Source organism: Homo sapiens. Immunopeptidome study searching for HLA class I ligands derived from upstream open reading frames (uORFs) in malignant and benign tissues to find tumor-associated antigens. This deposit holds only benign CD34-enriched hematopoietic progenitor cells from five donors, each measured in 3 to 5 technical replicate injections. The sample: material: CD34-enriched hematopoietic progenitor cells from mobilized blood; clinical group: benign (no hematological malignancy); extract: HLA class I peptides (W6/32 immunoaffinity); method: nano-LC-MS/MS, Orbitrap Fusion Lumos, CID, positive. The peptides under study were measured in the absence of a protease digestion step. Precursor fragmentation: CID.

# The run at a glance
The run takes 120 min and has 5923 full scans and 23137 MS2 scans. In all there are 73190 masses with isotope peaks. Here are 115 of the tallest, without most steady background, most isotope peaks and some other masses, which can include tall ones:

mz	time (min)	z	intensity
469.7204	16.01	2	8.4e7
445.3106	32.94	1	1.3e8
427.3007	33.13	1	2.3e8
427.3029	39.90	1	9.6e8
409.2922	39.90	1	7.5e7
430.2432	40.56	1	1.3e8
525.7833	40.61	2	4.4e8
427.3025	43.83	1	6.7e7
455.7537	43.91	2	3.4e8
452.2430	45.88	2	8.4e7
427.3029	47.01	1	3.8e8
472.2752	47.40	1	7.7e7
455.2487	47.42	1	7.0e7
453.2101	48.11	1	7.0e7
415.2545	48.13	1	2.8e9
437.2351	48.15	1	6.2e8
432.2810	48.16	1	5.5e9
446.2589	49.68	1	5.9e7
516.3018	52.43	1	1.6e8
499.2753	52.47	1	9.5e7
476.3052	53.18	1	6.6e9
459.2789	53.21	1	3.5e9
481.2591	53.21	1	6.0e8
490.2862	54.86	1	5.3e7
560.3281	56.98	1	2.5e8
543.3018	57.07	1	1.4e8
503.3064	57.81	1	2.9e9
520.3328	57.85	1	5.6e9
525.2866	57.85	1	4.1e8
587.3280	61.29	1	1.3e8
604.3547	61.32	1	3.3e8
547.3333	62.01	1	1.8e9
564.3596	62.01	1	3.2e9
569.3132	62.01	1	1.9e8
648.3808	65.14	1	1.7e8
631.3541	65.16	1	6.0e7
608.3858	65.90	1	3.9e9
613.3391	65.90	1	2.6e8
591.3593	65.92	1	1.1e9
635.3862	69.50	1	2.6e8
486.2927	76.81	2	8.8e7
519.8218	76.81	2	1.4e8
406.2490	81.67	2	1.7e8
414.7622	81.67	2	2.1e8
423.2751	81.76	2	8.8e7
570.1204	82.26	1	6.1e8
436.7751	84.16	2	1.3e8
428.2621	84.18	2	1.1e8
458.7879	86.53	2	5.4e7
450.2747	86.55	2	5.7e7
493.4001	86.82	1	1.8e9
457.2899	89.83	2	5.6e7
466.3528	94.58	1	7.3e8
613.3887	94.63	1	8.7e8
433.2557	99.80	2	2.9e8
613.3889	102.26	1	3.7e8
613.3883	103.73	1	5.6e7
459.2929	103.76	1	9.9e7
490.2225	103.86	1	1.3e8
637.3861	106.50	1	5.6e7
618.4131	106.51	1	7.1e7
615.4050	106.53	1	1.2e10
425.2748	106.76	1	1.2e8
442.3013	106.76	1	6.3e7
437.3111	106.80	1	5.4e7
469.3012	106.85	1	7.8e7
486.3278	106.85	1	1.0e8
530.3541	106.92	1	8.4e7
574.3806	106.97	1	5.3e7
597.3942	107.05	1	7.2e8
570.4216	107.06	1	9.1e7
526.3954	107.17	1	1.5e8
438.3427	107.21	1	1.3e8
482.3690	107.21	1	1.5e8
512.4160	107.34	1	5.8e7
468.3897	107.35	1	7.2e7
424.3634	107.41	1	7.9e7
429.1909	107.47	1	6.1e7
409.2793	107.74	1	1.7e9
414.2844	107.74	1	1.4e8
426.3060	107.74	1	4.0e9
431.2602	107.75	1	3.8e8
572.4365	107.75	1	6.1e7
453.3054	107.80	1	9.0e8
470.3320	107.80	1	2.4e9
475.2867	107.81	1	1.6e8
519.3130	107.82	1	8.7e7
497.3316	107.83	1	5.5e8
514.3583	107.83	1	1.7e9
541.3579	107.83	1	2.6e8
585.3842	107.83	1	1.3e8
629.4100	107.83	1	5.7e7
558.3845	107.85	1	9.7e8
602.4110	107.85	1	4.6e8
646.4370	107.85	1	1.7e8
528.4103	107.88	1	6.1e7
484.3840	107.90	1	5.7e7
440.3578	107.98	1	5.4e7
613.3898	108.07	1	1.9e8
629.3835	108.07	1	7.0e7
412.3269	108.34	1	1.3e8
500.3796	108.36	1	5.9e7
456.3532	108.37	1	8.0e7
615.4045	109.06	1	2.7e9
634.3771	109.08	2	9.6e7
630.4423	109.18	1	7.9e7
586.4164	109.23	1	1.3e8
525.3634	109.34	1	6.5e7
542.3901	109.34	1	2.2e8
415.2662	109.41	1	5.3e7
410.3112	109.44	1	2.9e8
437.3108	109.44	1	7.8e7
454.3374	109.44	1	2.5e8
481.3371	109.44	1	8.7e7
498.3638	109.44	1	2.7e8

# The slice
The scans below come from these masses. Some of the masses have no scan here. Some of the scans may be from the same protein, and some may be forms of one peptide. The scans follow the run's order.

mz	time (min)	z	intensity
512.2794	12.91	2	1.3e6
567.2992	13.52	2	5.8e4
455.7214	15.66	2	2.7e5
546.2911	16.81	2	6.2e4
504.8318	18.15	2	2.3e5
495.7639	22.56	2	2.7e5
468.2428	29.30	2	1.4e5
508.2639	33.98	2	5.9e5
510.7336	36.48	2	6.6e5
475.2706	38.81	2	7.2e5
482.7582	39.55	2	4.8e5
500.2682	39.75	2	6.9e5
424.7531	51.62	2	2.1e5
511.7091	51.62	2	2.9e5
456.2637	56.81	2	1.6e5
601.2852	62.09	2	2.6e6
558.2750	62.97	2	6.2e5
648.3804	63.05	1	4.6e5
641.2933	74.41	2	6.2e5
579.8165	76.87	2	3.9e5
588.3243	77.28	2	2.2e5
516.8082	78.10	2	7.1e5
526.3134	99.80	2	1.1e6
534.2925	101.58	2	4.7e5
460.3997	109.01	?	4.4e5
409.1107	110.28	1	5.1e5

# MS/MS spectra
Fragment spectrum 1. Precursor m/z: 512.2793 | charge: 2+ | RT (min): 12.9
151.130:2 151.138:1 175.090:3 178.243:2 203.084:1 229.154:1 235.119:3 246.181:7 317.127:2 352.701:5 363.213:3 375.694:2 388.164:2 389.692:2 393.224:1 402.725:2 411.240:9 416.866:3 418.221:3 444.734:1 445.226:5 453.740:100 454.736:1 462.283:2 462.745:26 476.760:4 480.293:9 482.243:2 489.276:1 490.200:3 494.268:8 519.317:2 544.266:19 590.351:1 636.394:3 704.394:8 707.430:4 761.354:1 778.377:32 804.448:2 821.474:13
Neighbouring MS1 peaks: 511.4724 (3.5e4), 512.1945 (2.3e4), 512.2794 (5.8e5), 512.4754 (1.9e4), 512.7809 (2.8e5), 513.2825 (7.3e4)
Best candidate: AMNARPHKV
How sure: very strong, 99%
Assignments: y2 = 246.18, y4 = 480.29, y5 = 636.39, y6 = 707.43, y7 = 821.47, y7^2 = 411.24, y8^2 = 476.76, b2 = 203.08, b3 = 317.13, b4 = 388.16, b5 = 544.27, b7 = 778.38, b7^2 = 389.69, b8^2 = 453.74, y2-NH3 = 229.15, y4-H2O = 462.28, y7-NH3 = 804.45, y7-NH3^2 = 402.73, b7-NH3 = 761.35, b8-H2O^2 = 444.73, b8-NH3^2 = 445.23, a2 = 175.09, PH internal = 235.12, PHK internal = 363.21, RPHK internal = 519.32

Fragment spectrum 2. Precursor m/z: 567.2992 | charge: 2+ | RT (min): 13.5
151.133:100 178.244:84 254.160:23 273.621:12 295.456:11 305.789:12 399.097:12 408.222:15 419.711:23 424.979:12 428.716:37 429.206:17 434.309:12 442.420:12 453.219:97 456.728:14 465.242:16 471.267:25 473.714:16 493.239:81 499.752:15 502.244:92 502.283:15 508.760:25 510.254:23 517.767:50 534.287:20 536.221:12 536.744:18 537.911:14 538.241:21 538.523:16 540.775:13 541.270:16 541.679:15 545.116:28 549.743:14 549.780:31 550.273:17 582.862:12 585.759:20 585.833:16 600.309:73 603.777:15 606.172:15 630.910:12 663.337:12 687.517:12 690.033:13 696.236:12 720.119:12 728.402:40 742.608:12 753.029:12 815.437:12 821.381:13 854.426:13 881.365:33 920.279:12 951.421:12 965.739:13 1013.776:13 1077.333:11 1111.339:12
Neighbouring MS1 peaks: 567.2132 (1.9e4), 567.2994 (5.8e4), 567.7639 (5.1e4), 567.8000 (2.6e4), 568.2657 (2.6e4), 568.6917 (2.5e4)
Best candidate: NRSIEKSNSV
How sure: very strong, 99%
Assignments: y5 = 534.29, y6 = 663.34, b4 = 471.27, b5 = 600.31, b6 = 728.40, b7 = 815.44, b7^2 = 408.22, b8^2 = 465.24, b9^2 = 508.76, b8-NH3^2 = 456.73, b9-H2O^2 = 499.75

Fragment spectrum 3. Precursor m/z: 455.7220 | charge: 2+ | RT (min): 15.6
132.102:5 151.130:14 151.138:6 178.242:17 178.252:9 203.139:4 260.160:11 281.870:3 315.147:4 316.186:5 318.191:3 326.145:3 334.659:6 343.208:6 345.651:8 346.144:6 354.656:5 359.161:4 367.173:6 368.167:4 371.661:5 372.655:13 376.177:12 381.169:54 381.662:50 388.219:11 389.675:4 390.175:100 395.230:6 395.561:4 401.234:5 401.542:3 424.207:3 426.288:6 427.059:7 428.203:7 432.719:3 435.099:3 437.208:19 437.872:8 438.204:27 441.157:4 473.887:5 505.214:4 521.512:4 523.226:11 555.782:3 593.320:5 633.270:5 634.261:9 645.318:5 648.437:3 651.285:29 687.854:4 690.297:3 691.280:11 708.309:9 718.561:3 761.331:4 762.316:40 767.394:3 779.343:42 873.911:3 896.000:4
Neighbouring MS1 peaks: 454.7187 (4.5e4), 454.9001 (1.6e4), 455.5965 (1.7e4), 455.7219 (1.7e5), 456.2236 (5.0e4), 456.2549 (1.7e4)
Best candidate: QHEGAQGAL
How sure: very strong, 99%
Assignments: y1 = 132.10, y2 = 203.14, y3 = 260.16, y4 = 388.22, y7 = 645.32, b5 = 523.23, b6 = 651.29, b6^2 = 326.15, b7 = 708.31, b7^2 = 354.66, b8 = 779.34, b8^2 = 390.18, b5-H2O = 505.21, b6-H2O = 633.27, b6-NH3 = 634.26, b7-H2O = 690.30, b7-NH3 = 691.28, b7-H2O^2 = 345.65, b7-NH3^2 = 346.14, b8-H2O = 761.33, b8-NH3 = 762.32, b8-H2O^2 = 381.17, b8-NH3^2 = 381.66, a3 = 367.17

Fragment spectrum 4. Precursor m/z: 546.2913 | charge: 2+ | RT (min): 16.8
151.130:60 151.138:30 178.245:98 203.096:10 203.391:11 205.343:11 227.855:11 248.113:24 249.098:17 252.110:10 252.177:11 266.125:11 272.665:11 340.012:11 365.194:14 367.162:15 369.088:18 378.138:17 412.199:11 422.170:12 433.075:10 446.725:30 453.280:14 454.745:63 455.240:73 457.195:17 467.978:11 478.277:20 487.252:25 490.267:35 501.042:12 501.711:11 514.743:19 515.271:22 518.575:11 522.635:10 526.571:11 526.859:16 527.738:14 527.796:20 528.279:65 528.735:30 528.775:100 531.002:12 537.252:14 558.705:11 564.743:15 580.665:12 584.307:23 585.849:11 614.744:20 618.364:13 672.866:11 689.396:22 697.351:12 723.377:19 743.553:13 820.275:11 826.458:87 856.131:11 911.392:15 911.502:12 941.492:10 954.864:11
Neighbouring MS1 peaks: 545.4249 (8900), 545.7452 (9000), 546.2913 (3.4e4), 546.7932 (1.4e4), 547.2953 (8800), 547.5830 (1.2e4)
Best candidate: QHHAKPNIF
How sure: strong, 90%
Assignments: y4 = 490.27, y5 = 618.36, y6 = 689.40, y7 = 826.46, b2 = 266.13, b2-H2O = 248.11, b2-NH3 = 249.10, b4-NH3 = 457.20, b5-H2O = 584.31, b8-H2O^2 = 454.75, b8-NH3^2 = 455.24, KPNI internal = 453.28

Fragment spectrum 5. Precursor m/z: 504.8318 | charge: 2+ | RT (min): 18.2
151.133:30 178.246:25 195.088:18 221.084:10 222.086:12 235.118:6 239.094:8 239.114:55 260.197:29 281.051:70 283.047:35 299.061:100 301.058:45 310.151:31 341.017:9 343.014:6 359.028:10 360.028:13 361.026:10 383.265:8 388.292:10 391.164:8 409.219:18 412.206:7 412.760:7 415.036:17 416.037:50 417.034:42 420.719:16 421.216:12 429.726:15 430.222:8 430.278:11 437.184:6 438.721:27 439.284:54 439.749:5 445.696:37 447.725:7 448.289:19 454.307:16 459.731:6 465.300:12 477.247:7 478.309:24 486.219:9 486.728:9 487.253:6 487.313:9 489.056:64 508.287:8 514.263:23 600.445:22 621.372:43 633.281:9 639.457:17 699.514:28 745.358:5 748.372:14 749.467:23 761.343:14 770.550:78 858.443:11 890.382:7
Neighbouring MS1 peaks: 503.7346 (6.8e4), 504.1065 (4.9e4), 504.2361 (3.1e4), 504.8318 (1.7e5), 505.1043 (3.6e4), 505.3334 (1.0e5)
Best candidate: THAVVIKKL
How sure: very strong, 99%
Assignments: y2 = 260.20, y3 = 388.29, y5 = 600.45, y6 = 699.51, y7 = 770.55, y8^2 = 454.31, b2 = 239.11, b3 = 310.15, b4 = 409.22, b5 = 508.29, b6 = 621.37, b7 = 749.47, b8^2 = 439.28, b8-H2O^2 = 430.28, AVVI internal = 383.27

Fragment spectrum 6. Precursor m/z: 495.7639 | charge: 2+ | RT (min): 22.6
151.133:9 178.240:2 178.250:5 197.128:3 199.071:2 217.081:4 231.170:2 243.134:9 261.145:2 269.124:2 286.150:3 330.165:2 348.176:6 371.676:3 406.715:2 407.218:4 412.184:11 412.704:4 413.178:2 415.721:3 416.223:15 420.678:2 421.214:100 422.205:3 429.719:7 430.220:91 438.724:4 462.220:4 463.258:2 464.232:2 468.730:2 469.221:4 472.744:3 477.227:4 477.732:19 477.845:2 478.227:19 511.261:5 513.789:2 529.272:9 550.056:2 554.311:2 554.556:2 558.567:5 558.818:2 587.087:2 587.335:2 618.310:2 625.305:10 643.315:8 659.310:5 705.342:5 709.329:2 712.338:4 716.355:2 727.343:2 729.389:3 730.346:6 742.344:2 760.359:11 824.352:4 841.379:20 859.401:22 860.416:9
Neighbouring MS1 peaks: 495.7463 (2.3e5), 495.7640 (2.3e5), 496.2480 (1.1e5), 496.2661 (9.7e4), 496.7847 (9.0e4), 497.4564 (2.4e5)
Best candidate: ARSTDQTVL
How sure: strong, 95%
Assignments: y2 = 231.17, b4 = 416.22, b6 = 659.31, b6^2 = 330.17, b7 = 760.36, b8^2 = 430.22, b7-H2O = 742.34, b7-H2O^2 = 371.68, b8-H2O^2 = 421.21, TD-H2O internal = 199.07, TD internal = 217.08
Further peaks fit a co-eluting peptide: ERSGVNSEL, 2+, precursor 495.75. Ions: y2 = 261.15, b2 = 286.15, y3 = 348.18, y4 = 462.22, b5 = 529.27, y6 = 618.31, b6 = 643.32, y7 = 705.34, b7 = 730.35

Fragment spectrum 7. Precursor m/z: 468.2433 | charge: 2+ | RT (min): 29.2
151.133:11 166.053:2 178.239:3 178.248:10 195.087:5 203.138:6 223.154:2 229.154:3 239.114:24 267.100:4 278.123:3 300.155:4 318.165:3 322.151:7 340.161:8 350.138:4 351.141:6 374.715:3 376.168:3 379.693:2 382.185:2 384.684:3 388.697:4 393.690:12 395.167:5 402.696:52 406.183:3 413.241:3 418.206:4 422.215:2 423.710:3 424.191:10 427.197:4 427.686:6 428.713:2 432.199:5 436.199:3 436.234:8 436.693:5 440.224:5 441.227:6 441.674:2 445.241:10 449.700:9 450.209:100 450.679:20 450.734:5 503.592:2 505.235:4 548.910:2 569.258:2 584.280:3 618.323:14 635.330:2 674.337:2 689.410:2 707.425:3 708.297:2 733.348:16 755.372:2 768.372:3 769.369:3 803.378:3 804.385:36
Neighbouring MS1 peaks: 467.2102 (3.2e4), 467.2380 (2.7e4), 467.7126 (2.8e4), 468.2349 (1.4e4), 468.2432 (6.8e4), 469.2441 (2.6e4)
Best candidate: SRSSSLDAL
How sure: very strong, 99%
Assignments: y2 = 203.14, y3 = 318.17, b4 = 418.21, b5 = 505.24, b6 = 618.32, b7 = 733.35, b8 = 804.39, b8^2 = 402.70, y3-H2O = 300.16, y4-H2O = 413.24, y7-H2O = 674.34, b8-H2O^2 = 393.69
Further peaks fit a co-eluting peptide: FPHTTPSM[+15.9949], 2+, precursor 467.21. Ions: y1 = 166.05, y3 = 350.14, b3 = 382.19, b5 = 584.28, b7 = 768.37

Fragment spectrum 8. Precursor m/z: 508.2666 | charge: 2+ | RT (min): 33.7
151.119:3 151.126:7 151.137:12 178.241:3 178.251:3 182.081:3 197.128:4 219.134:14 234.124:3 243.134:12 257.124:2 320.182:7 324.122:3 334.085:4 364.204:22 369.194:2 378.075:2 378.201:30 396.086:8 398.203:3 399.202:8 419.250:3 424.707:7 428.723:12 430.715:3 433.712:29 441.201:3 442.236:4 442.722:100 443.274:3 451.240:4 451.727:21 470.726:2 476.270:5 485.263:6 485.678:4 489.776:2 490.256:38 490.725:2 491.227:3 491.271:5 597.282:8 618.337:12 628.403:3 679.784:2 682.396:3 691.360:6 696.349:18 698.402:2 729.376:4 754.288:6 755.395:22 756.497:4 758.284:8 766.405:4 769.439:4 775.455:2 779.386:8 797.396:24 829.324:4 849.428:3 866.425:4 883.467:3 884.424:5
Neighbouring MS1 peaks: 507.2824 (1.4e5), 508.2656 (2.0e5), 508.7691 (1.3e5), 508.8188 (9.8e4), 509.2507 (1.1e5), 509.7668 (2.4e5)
Best candidate: IHQAM[+15.9949]VTSL
How sure: very strong, 99%
Assignments: y2 = 219.13, y3 = 320.18, y4 = 419.25, y8^2 = 451.73, b5 = 597.28, b6 = 696.35, b7 = 797.40, b7^2 = 399.20, b8 = 884.42, b8^2 = 442.72, b7-H2O = 779.39, b8-H2O = 866.43, b8-H2O^2 = 433.71, p-CH4SO^2 = 476.27

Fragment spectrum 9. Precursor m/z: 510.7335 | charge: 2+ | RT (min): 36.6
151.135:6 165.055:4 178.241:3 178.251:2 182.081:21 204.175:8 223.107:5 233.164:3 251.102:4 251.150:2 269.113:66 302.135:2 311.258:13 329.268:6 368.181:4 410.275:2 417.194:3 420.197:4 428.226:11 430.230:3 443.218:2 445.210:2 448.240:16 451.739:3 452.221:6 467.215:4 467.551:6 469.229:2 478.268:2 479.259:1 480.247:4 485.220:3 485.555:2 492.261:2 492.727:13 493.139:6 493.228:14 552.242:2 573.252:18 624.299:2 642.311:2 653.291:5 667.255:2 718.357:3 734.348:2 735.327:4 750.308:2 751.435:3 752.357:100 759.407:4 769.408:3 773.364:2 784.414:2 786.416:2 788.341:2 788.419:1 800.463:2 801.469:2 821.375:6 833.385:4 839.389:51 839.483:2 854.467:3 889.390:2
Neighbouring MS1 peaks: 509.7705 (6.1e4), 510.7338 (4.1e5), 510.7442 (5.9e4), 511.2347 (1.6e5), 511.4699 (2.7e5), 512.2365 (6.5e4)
Best candidate: NPEPNTVSY
How sure: very strong, 99%
Assignments: y1 = 182.08, y2 = 269.11, y3 = 368.18, y4 = 469.23, b5 = 552.24, b6 = 653.29, b7 = 752.36, b8 = 839.39, y2-H2O = 251.10, y8-NH3 = 889.39, b7-H2O = 734.35, b7-NH3 = 735.33, b8-H2O = 821.38

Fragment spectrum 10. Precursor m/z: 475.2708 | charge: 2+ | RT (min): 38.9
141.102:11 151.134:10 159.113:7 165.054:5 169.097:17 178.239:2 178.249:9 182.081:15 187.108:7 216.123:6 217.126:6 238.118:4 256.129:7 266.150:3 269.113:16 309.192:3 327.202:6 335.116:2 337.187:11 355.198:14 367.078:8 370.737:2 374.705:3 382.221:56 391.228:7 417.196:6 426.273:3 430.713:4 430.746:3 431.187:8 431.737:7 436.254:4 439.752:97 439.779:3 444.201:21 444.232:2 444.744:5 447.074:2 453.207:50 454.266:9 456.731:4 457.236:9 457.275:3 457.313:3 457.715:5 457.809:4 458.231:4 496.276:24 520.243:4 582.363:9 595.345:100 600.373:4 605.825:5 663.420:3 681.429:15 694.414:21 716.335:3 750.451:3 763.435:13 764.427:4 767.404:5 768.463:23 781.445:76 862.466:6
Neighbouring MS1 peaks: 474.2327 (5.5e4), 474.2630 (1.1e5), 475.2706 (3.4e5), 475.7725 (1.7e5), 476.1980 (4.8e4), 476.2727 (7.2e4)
Best candidate: APSVVKVSY
How sure: very strong, 99%
Assignments: y1 = 182.08, y2 = 269.11, y4 = 496.28, y5 = 595.35, y6 = 694.41, y7 = 781.45, y7^2 = 391.23, y8^2 = 439.75, b2 = 169.10, b3 = 256.13, b4 = 355.20, b5 = 454.27, b6 = 582.36, b7 = 681.43, b8 = 768.46, y7-H2O = 763.44, y7-H2O^2 = 382.22, y8-H2O^2 = 430.75, b3-H2O = 238.12, b4-H2O = 337.19, b5-H2O = 436.25, b7-H2O = 663.42, b8-H2O = 750.45, a2 = 141.10, a4 = 327.20, a5 = 426.27, SV-CO internal = 159.11, SV internal = 187.11

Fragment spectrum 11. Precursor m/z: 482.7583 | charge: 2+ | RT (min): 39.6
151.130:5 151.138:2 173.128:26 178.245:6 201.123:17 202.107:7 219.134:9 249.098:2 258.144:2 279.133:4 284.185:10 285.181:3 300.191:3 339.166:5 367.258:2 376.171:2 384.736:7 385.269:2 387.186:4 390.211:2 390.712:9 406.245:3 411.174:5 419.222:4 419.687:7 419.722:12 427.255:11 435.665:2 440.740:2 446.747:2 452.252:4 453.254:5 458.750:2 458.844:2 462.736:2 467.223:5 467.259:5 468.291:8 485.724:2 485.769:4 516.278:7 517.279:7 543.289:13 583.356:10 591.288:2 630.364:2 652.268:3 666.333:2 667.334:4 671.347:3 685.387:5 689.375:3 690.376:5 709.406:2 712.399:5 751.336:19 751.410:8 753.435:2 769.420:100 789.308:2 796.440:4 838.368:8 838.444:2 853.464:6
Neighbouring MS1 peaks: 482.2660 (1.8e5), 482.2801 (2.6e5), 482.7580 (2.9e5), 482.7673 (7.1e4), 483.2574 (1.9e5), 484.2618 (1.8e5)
Best candidate: [-17.0265]-QHLAALESL
How sure: weak, 50%
Could also be: another sequence or form, weak, 50%
Assignments: y2 = 219.13, y8 = 853.46, b2 = 249.10, y2-H2O = 201.12

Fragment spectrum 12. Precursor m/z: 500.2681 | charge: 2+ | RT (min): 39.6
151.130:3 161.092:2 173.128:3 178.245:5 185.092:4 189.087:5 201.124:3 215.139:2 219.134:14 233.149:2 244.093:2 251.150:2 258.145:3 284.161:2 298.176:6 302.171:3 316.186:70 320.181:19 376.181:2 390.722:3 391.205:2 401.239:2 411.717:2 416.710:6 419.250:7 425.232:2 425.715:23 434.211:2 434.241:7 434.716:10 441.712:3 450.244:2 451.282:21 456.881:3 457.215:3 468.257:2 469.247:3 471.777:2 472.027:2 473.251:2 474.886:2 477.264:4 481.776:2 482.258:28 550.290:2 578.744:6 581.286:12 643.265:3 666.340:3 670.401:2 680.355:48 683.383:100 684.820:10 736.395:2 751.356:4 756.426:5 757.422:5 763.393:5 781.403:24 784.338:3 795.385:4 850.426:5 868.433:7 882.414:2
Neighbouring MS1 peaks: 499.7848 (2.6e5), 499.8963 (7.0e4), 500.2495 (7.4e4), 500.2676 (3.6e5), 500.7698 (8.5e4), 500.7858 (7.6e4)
Relative to scan 8, this peptide measures about 16.00 Da lighter. The peaks in common include that scan's y2, y3 and y4. Shifted by that mass, divided by the ion's charge: that scan's b5 to 581.29, b6 to 680.36, b7 to 781.40, b7^2 to 391.21, b8 to 868.43.
Best candidate: IHQAMVTSL
How sure: very strong, 99%
Assignments: y2 = 219.13, y3 = 320.18, y4 = 419.25, y5 = 550.29, b2 = 251.15, b4 = 450.24, b5 = 581.29, b6 = 680.36, b7 = 781.40, b7^2 = 391.21, b8 = 868.43, b8^2 = 434.72, y2-H2O = 201.12, y3-H2O = 302.17, y4-H2O = 401.24, b7-H2O = 763.39, b8-H2O = 850.43, b8-H2O^2 = 425.72

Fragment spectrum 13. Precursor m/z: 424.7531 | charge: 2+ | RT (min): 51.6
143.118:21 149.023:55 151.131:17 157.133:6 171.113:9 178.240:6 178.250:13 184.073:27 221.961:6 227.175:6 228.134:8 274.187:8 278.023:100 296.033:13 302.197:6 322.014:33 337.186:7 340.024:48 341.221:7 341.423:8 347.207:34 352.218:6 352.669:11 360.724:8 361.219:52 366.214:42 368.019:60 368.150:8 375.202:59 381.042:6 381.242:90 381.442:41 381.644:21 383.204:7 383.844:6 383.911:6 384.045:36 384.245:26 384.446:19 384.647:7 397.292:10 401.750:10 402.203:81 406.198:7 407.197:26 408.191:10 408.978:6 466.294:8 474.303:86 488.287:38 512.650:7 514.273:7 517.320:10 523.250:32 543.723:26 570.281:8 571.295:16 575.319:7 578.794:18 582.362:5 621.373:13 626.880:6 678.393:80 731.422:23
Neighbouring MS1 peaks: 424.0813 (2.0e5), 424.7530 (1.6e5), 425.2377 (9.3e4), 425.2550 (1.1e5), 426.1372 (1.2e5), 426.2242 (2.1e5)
Best candidate: GLGFISRV
How sure: very strong, 99%
Assignments: y2 = 274.19, y3 = 361.22, y4 = 474.30, y5 = 621.37, y6 = 678.39, b2 = 171.11, b3 = 228.13, b4 = 375.20, b5 = 488.29, b6 = 575.32, b7 = 731.42, b7^2 = 366.21, a2 = 143.12, a4 = 347.21

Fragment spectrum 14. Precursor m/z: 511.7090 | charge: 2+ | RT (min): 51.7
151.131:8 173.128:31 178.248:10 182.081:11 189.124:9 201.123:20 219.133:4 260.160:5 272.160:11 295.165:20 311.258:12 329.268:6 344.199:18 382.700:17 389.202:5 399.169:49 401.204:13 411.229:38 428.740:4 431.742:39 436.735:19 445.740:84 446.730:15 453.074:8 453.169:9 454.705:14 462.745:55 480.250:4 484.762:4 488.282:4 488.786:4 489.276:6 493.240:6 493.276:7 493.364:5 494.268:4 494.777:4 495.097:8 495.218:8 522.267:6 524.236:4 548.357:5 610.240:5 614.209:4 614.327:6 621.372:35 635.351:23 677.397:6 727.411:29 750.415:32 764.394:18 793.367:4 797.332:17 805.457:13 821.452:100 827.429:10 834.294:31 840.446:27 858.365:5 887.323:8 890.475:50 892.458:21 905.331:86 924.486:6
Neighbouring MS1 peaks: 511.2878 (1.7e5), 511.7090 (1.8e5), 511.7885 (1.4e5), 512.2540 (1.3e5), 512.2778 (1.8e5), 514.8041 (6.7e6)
Best candidate: YGYDDGYAV
How sure: strong, 90%
Assignments: y2 = 189.12, y5 = 524.24, b5 = 614.21, b7 = 834.29, b8 = 905.33, b8-H2O = 887.32
Further peaks fit a co-eluting peptide: SLAEGRLYL, 2+, precursor 511.29. Ions: b2 = 201.12, b3 = 272.16, y2 = 295.17, b4 = 401.20, b6 = 614.33, y5 = 621.37, b7 = 727.41, y6 = 750.42, y7 = 821.45, b8 = 890.48

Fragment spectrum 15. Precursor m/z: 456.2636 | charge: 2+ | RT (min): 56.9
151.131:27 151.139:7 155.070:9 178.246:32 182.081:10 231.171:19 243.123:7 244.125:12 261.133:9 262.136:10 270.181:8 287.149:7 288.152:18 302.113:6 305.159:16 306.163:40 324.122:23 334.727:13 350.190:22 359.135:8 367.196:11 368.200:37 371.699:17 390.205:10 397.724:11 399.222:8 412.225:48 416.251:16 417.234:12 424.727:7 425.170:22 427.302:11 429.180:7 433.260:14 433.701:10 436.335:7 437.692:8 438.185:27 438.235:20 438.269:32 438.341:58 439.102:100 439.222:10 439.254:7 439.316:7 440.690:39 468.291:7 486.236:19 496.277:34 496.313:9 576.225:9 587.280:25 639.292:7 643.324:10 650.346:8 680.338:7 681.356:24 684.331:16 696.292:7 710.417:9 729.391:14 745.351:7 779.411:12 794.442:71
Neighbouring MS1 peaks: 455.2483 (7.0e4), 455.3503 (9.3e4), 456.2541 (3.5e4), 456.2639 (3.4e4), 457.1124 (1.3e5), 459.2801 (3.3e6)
Best candidate: VLGPEGQLV
How sure: strong, 85%
Could also be: VEPVAQGIV, very weak, 10%
Different peptides fit this precursor.
Assignments (top candidate): y2 = 231.17, y4 = 416.25, b3 = 270.18, b5 = 496.28, b7 = 681.36, b8 = 794.44, y4-NH3 = 399.22

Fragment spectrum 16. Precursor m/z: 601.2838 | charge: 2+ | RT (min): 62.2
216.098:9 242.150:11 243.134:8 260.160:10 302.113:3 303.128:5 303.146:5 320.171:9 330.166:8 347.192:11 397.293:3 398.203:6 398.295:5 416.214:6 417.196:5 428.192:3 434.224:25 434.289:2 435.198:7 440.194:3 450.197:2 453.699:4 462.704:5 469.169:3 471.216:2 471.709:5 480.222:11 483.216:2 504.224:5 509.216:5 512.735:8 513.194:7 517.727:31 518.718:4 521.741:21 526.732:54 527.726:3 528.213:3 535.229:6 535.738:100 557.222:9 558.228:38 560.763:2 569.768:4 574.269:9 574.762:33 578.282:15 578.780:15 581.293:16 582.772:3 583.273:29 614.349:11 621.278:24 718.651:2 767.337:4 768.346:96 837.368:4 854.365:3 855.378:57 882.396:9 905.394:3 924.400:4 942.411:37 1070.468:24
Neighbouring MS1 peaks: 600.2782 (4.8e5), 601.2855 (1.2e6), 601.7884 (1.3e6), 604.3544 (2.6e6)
Best candidate: YRDWFSSQL
How sure: very strong, 99%
Assignments: y2 = 260.16, y3 = 347.19, y4 = 434.22, y5 = 581.29, y7 = 882.40, b2 = 320.17, b3 = 435.20, b4 = 621.28, b5 = 768.35, b6 = 855.38, b6^2 = 428.19, b7 = 942.41, b7^2 = 471.71, b8 = 1070.47, b8^2 = 535.74, y2-H2O = 242.15, y2-NH3 = 243.13, y3-NH3 = 330.17, y4-H2O = 416.21, b2-NH3 = 303.15, b6-H2O = 837.37, b7-H2O = 924.40, b7-H2O^2 = 462.70, b8-H2O^2 = 526.73, SQ internal = 216.10, DW internal = 302.11, SSQ internal = 303.13, FSSQ internal = 450.20

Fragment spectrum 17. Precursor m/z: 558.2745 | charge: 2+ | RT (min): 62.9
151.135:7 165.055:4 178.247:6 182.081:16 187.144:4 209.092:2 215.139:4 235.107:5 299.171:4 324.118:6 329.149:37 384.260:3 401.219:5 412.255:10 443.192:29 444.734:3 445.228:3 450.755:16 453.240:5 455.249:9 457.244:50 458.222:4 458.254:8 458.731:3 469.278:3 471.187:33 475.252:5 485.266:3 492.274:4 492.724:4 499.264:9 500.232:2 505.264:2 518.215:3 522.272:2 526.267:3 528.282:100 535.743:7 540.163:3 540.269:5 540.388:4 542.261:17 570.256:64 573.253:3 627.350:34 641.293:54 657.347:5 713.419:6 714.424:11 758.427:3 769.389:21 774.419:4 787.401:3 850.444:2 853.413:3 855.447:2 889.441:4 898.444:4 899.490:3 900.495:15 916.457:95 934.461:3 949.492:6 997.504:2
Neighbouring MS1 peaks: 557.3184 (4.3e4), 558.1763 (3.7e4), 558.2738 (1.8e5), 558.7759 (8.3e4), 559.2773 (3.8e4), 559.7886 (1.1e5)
Best candidate: EPDFVAKFY
How sure: very strong, 99%
Assignments: y1 = 182.08, y2 = 329.15, y3 = 457.24, y4 = 528.28, y5 = 627.35, y6 = 774.42, y7 = 889.44, y7^2 = 445.23, b7 = 787.40, b8 = 934.46, b2-H2O = 209.09, b3-H2O = 324.12, b4-H2O = 471.19, b5-H2O = 570.26, b6-H2O = 641.29, b7-H2O = 769.39, b8-H2O = 916.46, b8-H2O^2 = 458.73

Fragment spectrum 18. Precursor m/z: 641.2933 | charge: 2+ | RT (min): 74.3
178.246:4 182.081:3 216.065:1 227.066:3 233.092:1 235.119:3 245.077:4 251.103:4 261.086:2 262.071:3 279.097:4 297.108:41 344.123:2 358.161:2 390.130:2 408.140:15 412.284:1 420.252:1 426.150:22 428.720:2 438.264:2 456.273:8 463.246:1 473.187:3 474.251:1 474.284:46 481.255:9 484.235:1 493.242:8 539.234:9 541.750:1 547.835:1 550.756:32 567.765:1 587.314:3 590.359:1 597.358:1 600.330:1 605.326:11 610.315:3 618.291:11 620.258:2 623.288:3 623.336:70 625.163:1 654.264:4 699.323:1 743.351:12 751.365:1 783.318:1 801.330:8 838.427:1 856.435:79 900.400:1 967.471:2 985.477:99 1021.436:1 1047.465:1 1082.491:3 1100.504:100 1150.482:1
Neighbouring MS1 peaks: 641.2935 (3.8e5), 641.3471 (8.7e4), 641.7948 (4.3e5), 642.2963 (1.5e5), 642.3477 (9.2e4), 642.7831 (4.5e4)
Best candidate: HPFVFDIEDY
How sure: very strong, 99%
Assignments: y1 = 182.08, y2 = 297.11, y3 = 426.15, y4 = 539.23, y5 = 654.26, y6 = 801.33, y7 = 900.40, y8 = 1047.47, b2 = 235.12, b4 = 481.26, b6 = 743.35, b7 = 856.44, b7^2 = 428.72, b8 = 985.48, b8^2 = 493.24, b9 = 1100.50, b9^2 = 550.76, y2-H2O = 279.10, y3-H2O = 408.14, y6-H2O = 783.32, b4-H2O = 463.25, b5-H2O = 610.32, b7-H2O = 838.43, b8-H2O = 967.47, b8-H2O^2 = 484.24, b9-H2O = 1082.49, b9-H2O^2 = 541.75, ED-H2O internal = 227.07, ED internal = 245.08, DIE internal = 358.16, DIED internal = 473.19

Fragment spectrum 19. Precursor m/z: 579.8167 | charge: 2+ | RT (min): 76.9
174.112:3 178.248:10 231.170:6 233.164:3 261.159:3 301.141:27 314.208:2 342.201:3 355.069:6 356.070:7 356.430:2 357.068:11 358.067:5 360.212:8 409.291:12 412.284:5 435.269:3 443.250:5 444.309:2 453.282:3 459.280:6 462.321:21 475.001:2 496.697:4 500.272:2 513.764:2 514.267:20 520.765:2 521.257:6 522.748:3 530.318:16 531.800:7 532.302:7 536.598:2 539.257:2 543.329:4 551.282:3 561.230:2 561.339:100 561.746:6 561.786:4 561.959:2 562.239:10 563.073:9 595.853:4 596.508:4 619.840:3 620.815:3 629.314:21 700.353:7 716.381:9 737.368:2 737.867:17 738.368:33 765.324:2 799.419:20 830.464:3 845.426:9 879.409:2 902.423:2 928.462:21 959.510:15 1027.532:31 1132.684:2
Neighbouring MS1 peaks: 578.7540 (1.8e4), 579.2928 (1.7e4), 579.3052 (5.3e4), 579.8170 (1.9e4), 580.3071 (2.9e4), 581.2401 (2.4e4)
Best candidate: SLLEGEAVEVI
How sure: very strong, 99%
Assignments: y2 = 231.17, y3 = 360.21, y4 = 459.28, y5 = 530.32, y7 = 716.38, y8 = 845.43, b3 = 314.21, b4 = 443.25, b5 = 500.27, b6 = 629.31, b7 = 700.35, b8 = 799.42, b9 = 928.46, b10 = 1027.53, y3-H2O = 342.20

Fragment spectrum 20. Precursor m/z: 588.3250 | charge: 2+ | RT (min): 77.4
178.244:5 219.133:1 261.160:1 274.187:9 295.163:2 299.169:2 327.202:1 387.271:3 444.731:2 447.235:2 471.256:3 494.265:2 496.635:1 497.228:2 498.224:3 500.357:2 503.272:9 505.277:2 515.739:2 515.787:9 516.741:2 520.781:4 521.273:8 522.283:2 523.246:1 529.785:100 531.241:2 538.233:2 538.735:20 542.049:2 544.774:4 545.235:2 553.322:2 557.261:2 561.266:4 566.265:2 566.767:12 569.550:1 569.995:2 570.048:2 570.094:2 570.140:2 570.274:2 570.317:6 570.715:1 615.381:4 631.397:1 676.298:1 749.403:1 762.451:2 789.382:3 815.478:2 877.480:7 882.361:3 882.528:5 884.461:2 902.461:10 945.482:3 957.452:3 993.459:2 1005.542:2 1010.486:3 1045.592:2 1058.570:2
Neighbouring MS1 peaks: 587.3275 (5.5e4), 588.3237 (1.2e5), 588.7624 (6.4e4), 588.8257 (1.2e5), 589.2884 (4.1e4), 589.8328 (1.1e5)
Best candidate: GLQDFDLLRV
How sure: weak, 60%
Could also be: GLQDFDLIRV, weak, 40%
The I/L forms fit the peaks equally well.
Assignments (top candidate): y2 = 274.19, y3 = 387.27, y4 = 500.36, y5 = 615.38, y6 = 762.45, y7 = 877.48, y8 = 1005.54, y8^2 = 503.27, b3 = 299.17, b5 = 561.27, b6 = 676.30, b7 = 789.38, b8 = 902.46, b9 = 1058.57, b9^2 = 529.79, y8-H2O^2 = 494.27, b8-H2O = 884.46, b9-H2O^2 = 520.78, b9-NH3^2 = 521.27

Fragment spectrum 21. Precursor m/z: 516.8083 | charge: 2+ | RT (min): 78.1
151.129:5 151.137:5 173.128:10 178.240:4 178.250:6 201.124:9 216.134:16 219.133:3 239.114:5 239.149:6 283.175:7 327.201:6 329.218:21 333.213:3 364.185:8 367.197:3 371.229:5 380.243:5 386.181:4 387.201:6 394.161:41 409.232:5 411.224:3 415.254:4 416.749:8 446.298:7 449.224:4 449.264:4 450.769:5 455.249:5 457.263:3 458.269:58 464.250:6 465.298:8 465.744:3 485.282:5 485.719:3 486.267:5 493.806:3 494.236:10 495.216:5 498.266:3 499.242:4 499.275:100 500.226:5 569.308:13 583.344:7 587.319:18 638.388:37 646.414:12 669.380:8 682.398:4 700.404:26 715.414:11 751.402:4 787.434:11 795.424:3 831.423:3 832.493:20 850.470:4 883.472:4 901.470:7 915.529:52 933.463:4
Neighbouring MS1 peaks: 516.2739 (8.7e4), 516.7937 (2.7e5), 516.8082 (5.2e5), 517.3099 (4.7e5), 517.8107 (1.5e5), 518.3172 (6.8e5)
Best candidate: SLWSIISKV
How sure: very strong, 99%
Assignments: y3 = 333.21, y4 = 446.30, y6 = 646.41, y7 = 832.49, y7^2 = 416.75, b2 = 201.12, b3 = 387.20, b5 = 587.32, b6 = 700.40, b7 = 787.43, b8 = 915.53, b8^2 = 458.27, b5-H2O = 569.31, b6-H2O = 682.40, b8-H2O^2 = 449.26, a2 = 173.13, ISK internal = 329.22

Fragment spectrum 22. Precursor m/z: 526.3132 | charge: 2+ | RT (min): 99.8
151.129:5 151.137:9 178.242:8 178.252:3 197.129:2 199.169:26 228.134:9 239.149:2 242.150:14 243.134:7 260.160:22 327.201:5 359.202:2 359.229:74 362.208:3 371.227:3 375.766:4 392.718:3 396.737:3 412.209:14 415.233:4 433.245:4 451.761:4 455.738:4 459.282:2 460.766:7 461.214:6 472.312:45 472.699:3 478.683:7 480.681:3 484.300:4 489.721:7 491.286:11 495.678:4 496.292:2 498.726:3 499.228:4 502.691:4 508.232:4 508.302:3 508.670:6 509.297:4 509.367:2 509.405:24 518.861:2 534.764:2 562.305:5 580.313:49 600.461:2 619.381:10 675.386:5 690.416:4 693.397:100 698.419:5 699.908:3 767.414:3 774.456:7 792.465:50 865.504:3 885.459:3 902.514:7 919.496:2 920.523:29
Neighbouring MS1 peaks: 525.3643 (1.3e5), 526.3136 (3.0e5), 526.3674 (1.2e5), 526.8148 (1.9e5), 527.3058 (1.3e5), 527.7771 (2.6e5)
Best candidate: FLTAFLVQI
How sure: very strong, 99%
Assignments: y2 = 260.16, y3 = 359.23, y4 = 472.31, y5 = 619.38, y6 = 690.42, b3 = 362.21, b4 = 433.25, b5 = 580.31, b6 = 693.40, b7 = 792.47, b8 = 920.52, y2-H2O = 242.15, y2-NH3 = 243.13, b4-H2O = 415.23, b5-H2O = 562.31, b6-H2O = 675.39, b7-H2O = 774.46, b8-H2O = 902.51, VQ internal = 228.13

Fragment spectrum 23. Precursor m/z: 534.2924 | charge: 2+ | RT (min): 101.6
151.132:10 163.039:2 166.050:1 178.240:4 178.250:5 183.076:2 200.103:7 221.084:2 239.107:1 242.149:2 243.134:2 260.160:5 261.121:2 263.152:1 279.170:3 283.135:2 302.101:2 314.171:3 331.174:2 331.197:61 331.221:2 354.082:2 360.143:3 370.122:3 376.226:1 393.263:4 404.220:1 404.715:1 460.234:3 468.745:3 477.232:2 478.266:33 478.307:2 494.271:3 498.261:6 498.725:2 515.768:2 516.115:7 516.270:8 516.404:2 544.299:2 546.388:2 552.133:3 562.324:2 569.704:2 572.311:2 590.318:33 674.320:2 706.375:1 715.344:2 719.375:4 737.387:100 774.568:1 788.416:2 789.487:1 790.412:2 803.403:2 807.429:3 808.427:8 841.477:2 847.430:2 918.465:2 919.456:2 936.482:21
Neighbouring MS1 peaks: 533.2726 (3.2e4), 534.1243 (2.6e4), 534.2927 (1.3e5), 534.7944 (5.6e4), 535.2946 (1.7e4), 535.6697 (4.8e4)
Best candidate: FLTDLFAQL
How sure: very strong, 99%
Assignments: y2 = 260.16, y3 = 331.20, y4 = 478.27, y6 = 706.38, y7 = 807.43, b4 = 477.23, b5 = 590.32, b6 = 737.39, b7 = 808.43, b8 = 936.48, y2-H2O = 242.15, y2-NH3 = 243.13, y3-NH3 = 314.17, b5-H2O = 572.31, b6-H2O = 719.38, b7-H2O = 790.41, b8-H2O = 918.47, b8-NH3 = 919.46, a5 = 562.32, AQ internal = 200.10

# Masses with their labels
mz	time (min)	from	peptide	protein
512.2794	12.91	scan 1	AMNARPHKV	HNRNPA1 (or a close relative)
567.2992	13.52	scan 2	NRSIEKSNSV	LSP1
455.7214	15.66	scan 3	QHEGAQGAL	LSP1
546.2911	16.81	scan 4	QHHAKPNIF	FADS2 (or a close relative)
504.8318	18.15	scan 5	THAVVIKKL	EIF3CL (or a close relative)
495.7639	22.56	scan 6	ARSTDQTVL	RANBP9
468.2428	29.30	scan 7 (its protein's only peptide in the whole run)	SRSSSLDAL	C1orf198 (rests on one peptide)
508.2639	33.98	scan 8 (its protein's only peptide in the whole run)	IHQAM[+15.9949]VTSL	KIF2A (rests on one peptide)
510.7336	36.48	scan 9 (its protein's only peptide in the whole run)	NPEPNTVSY	ACOT7 (or a close relative) (rests on one peptide)
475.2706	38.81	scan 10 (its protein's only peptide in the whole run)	APSVVKVSY	SMARCA4 (rests on one peptide)
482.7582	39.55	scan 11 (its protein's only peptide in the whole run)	[-17.0265]-QHLAALESL (uncertain)	CPN2, if the peptide is right (rests on one peptide)
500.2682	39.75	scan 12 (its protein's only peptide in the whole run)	IHQAMVTSL	KIF2A (rests on one peptide)
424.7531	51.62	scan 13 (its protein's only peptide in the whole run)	GLGFISRV	MYO5A (rests on one peptide)
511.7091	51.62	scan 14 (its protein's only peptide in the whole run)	YGYDDGYAV	HNRNPR (rests on one peptide)
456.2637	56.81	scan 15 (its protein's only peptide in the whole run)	VLGPEGQLV	GLYATL2 (rests on one peptide)
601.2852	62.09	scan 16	YRDWFSSQL	FADS2
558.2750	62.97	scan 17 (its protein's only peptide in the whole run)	EPDFVAKFY	C14orf119 (rests on one peptide)
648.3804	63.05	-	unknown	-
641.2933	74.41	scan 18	HPFVFDIEDY	RANBP9
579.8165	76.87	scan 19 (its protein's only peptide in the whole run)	SLLEGEAVEVI	NCF1B (or a close relative) (rests on one peptide)
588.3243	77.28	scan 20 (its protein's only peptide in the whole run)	GLQDFDLLRV (I or L uncertain)	PRKCI (or a close relative) (rests on one peptide)
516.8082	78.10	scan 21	SLWSIISKV	VMP1
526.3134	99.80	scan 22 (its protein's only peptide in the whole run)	FLTAFLVQI	ARHGAP1 (rests on one peptide)
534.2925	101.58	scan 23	FLTDLFAQL	PPP4R3A
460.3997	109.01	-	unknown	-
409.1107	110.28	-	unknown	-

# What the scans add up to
- Scans 2 and 3: 2 peptides of Lymphocyte-specific protein 1 (LSP1, P33241). These scans cover residues 93-101 and 206-215 of its 339 residues.
- Scans 4 and 16: 2 peptides of Acyl-CoA 6-desaturase (FADS2, O95864). These scans cover residues 219-227 and 352-360 of its 444 residues. 1 of the peptides could also come from a close relative.
- Scans 6 and 18: 2 peptides of Ran-binding protein 9 (RANBP9, Q96S59). These scans cover residues 332-341 and 390-398 of its 729 residues.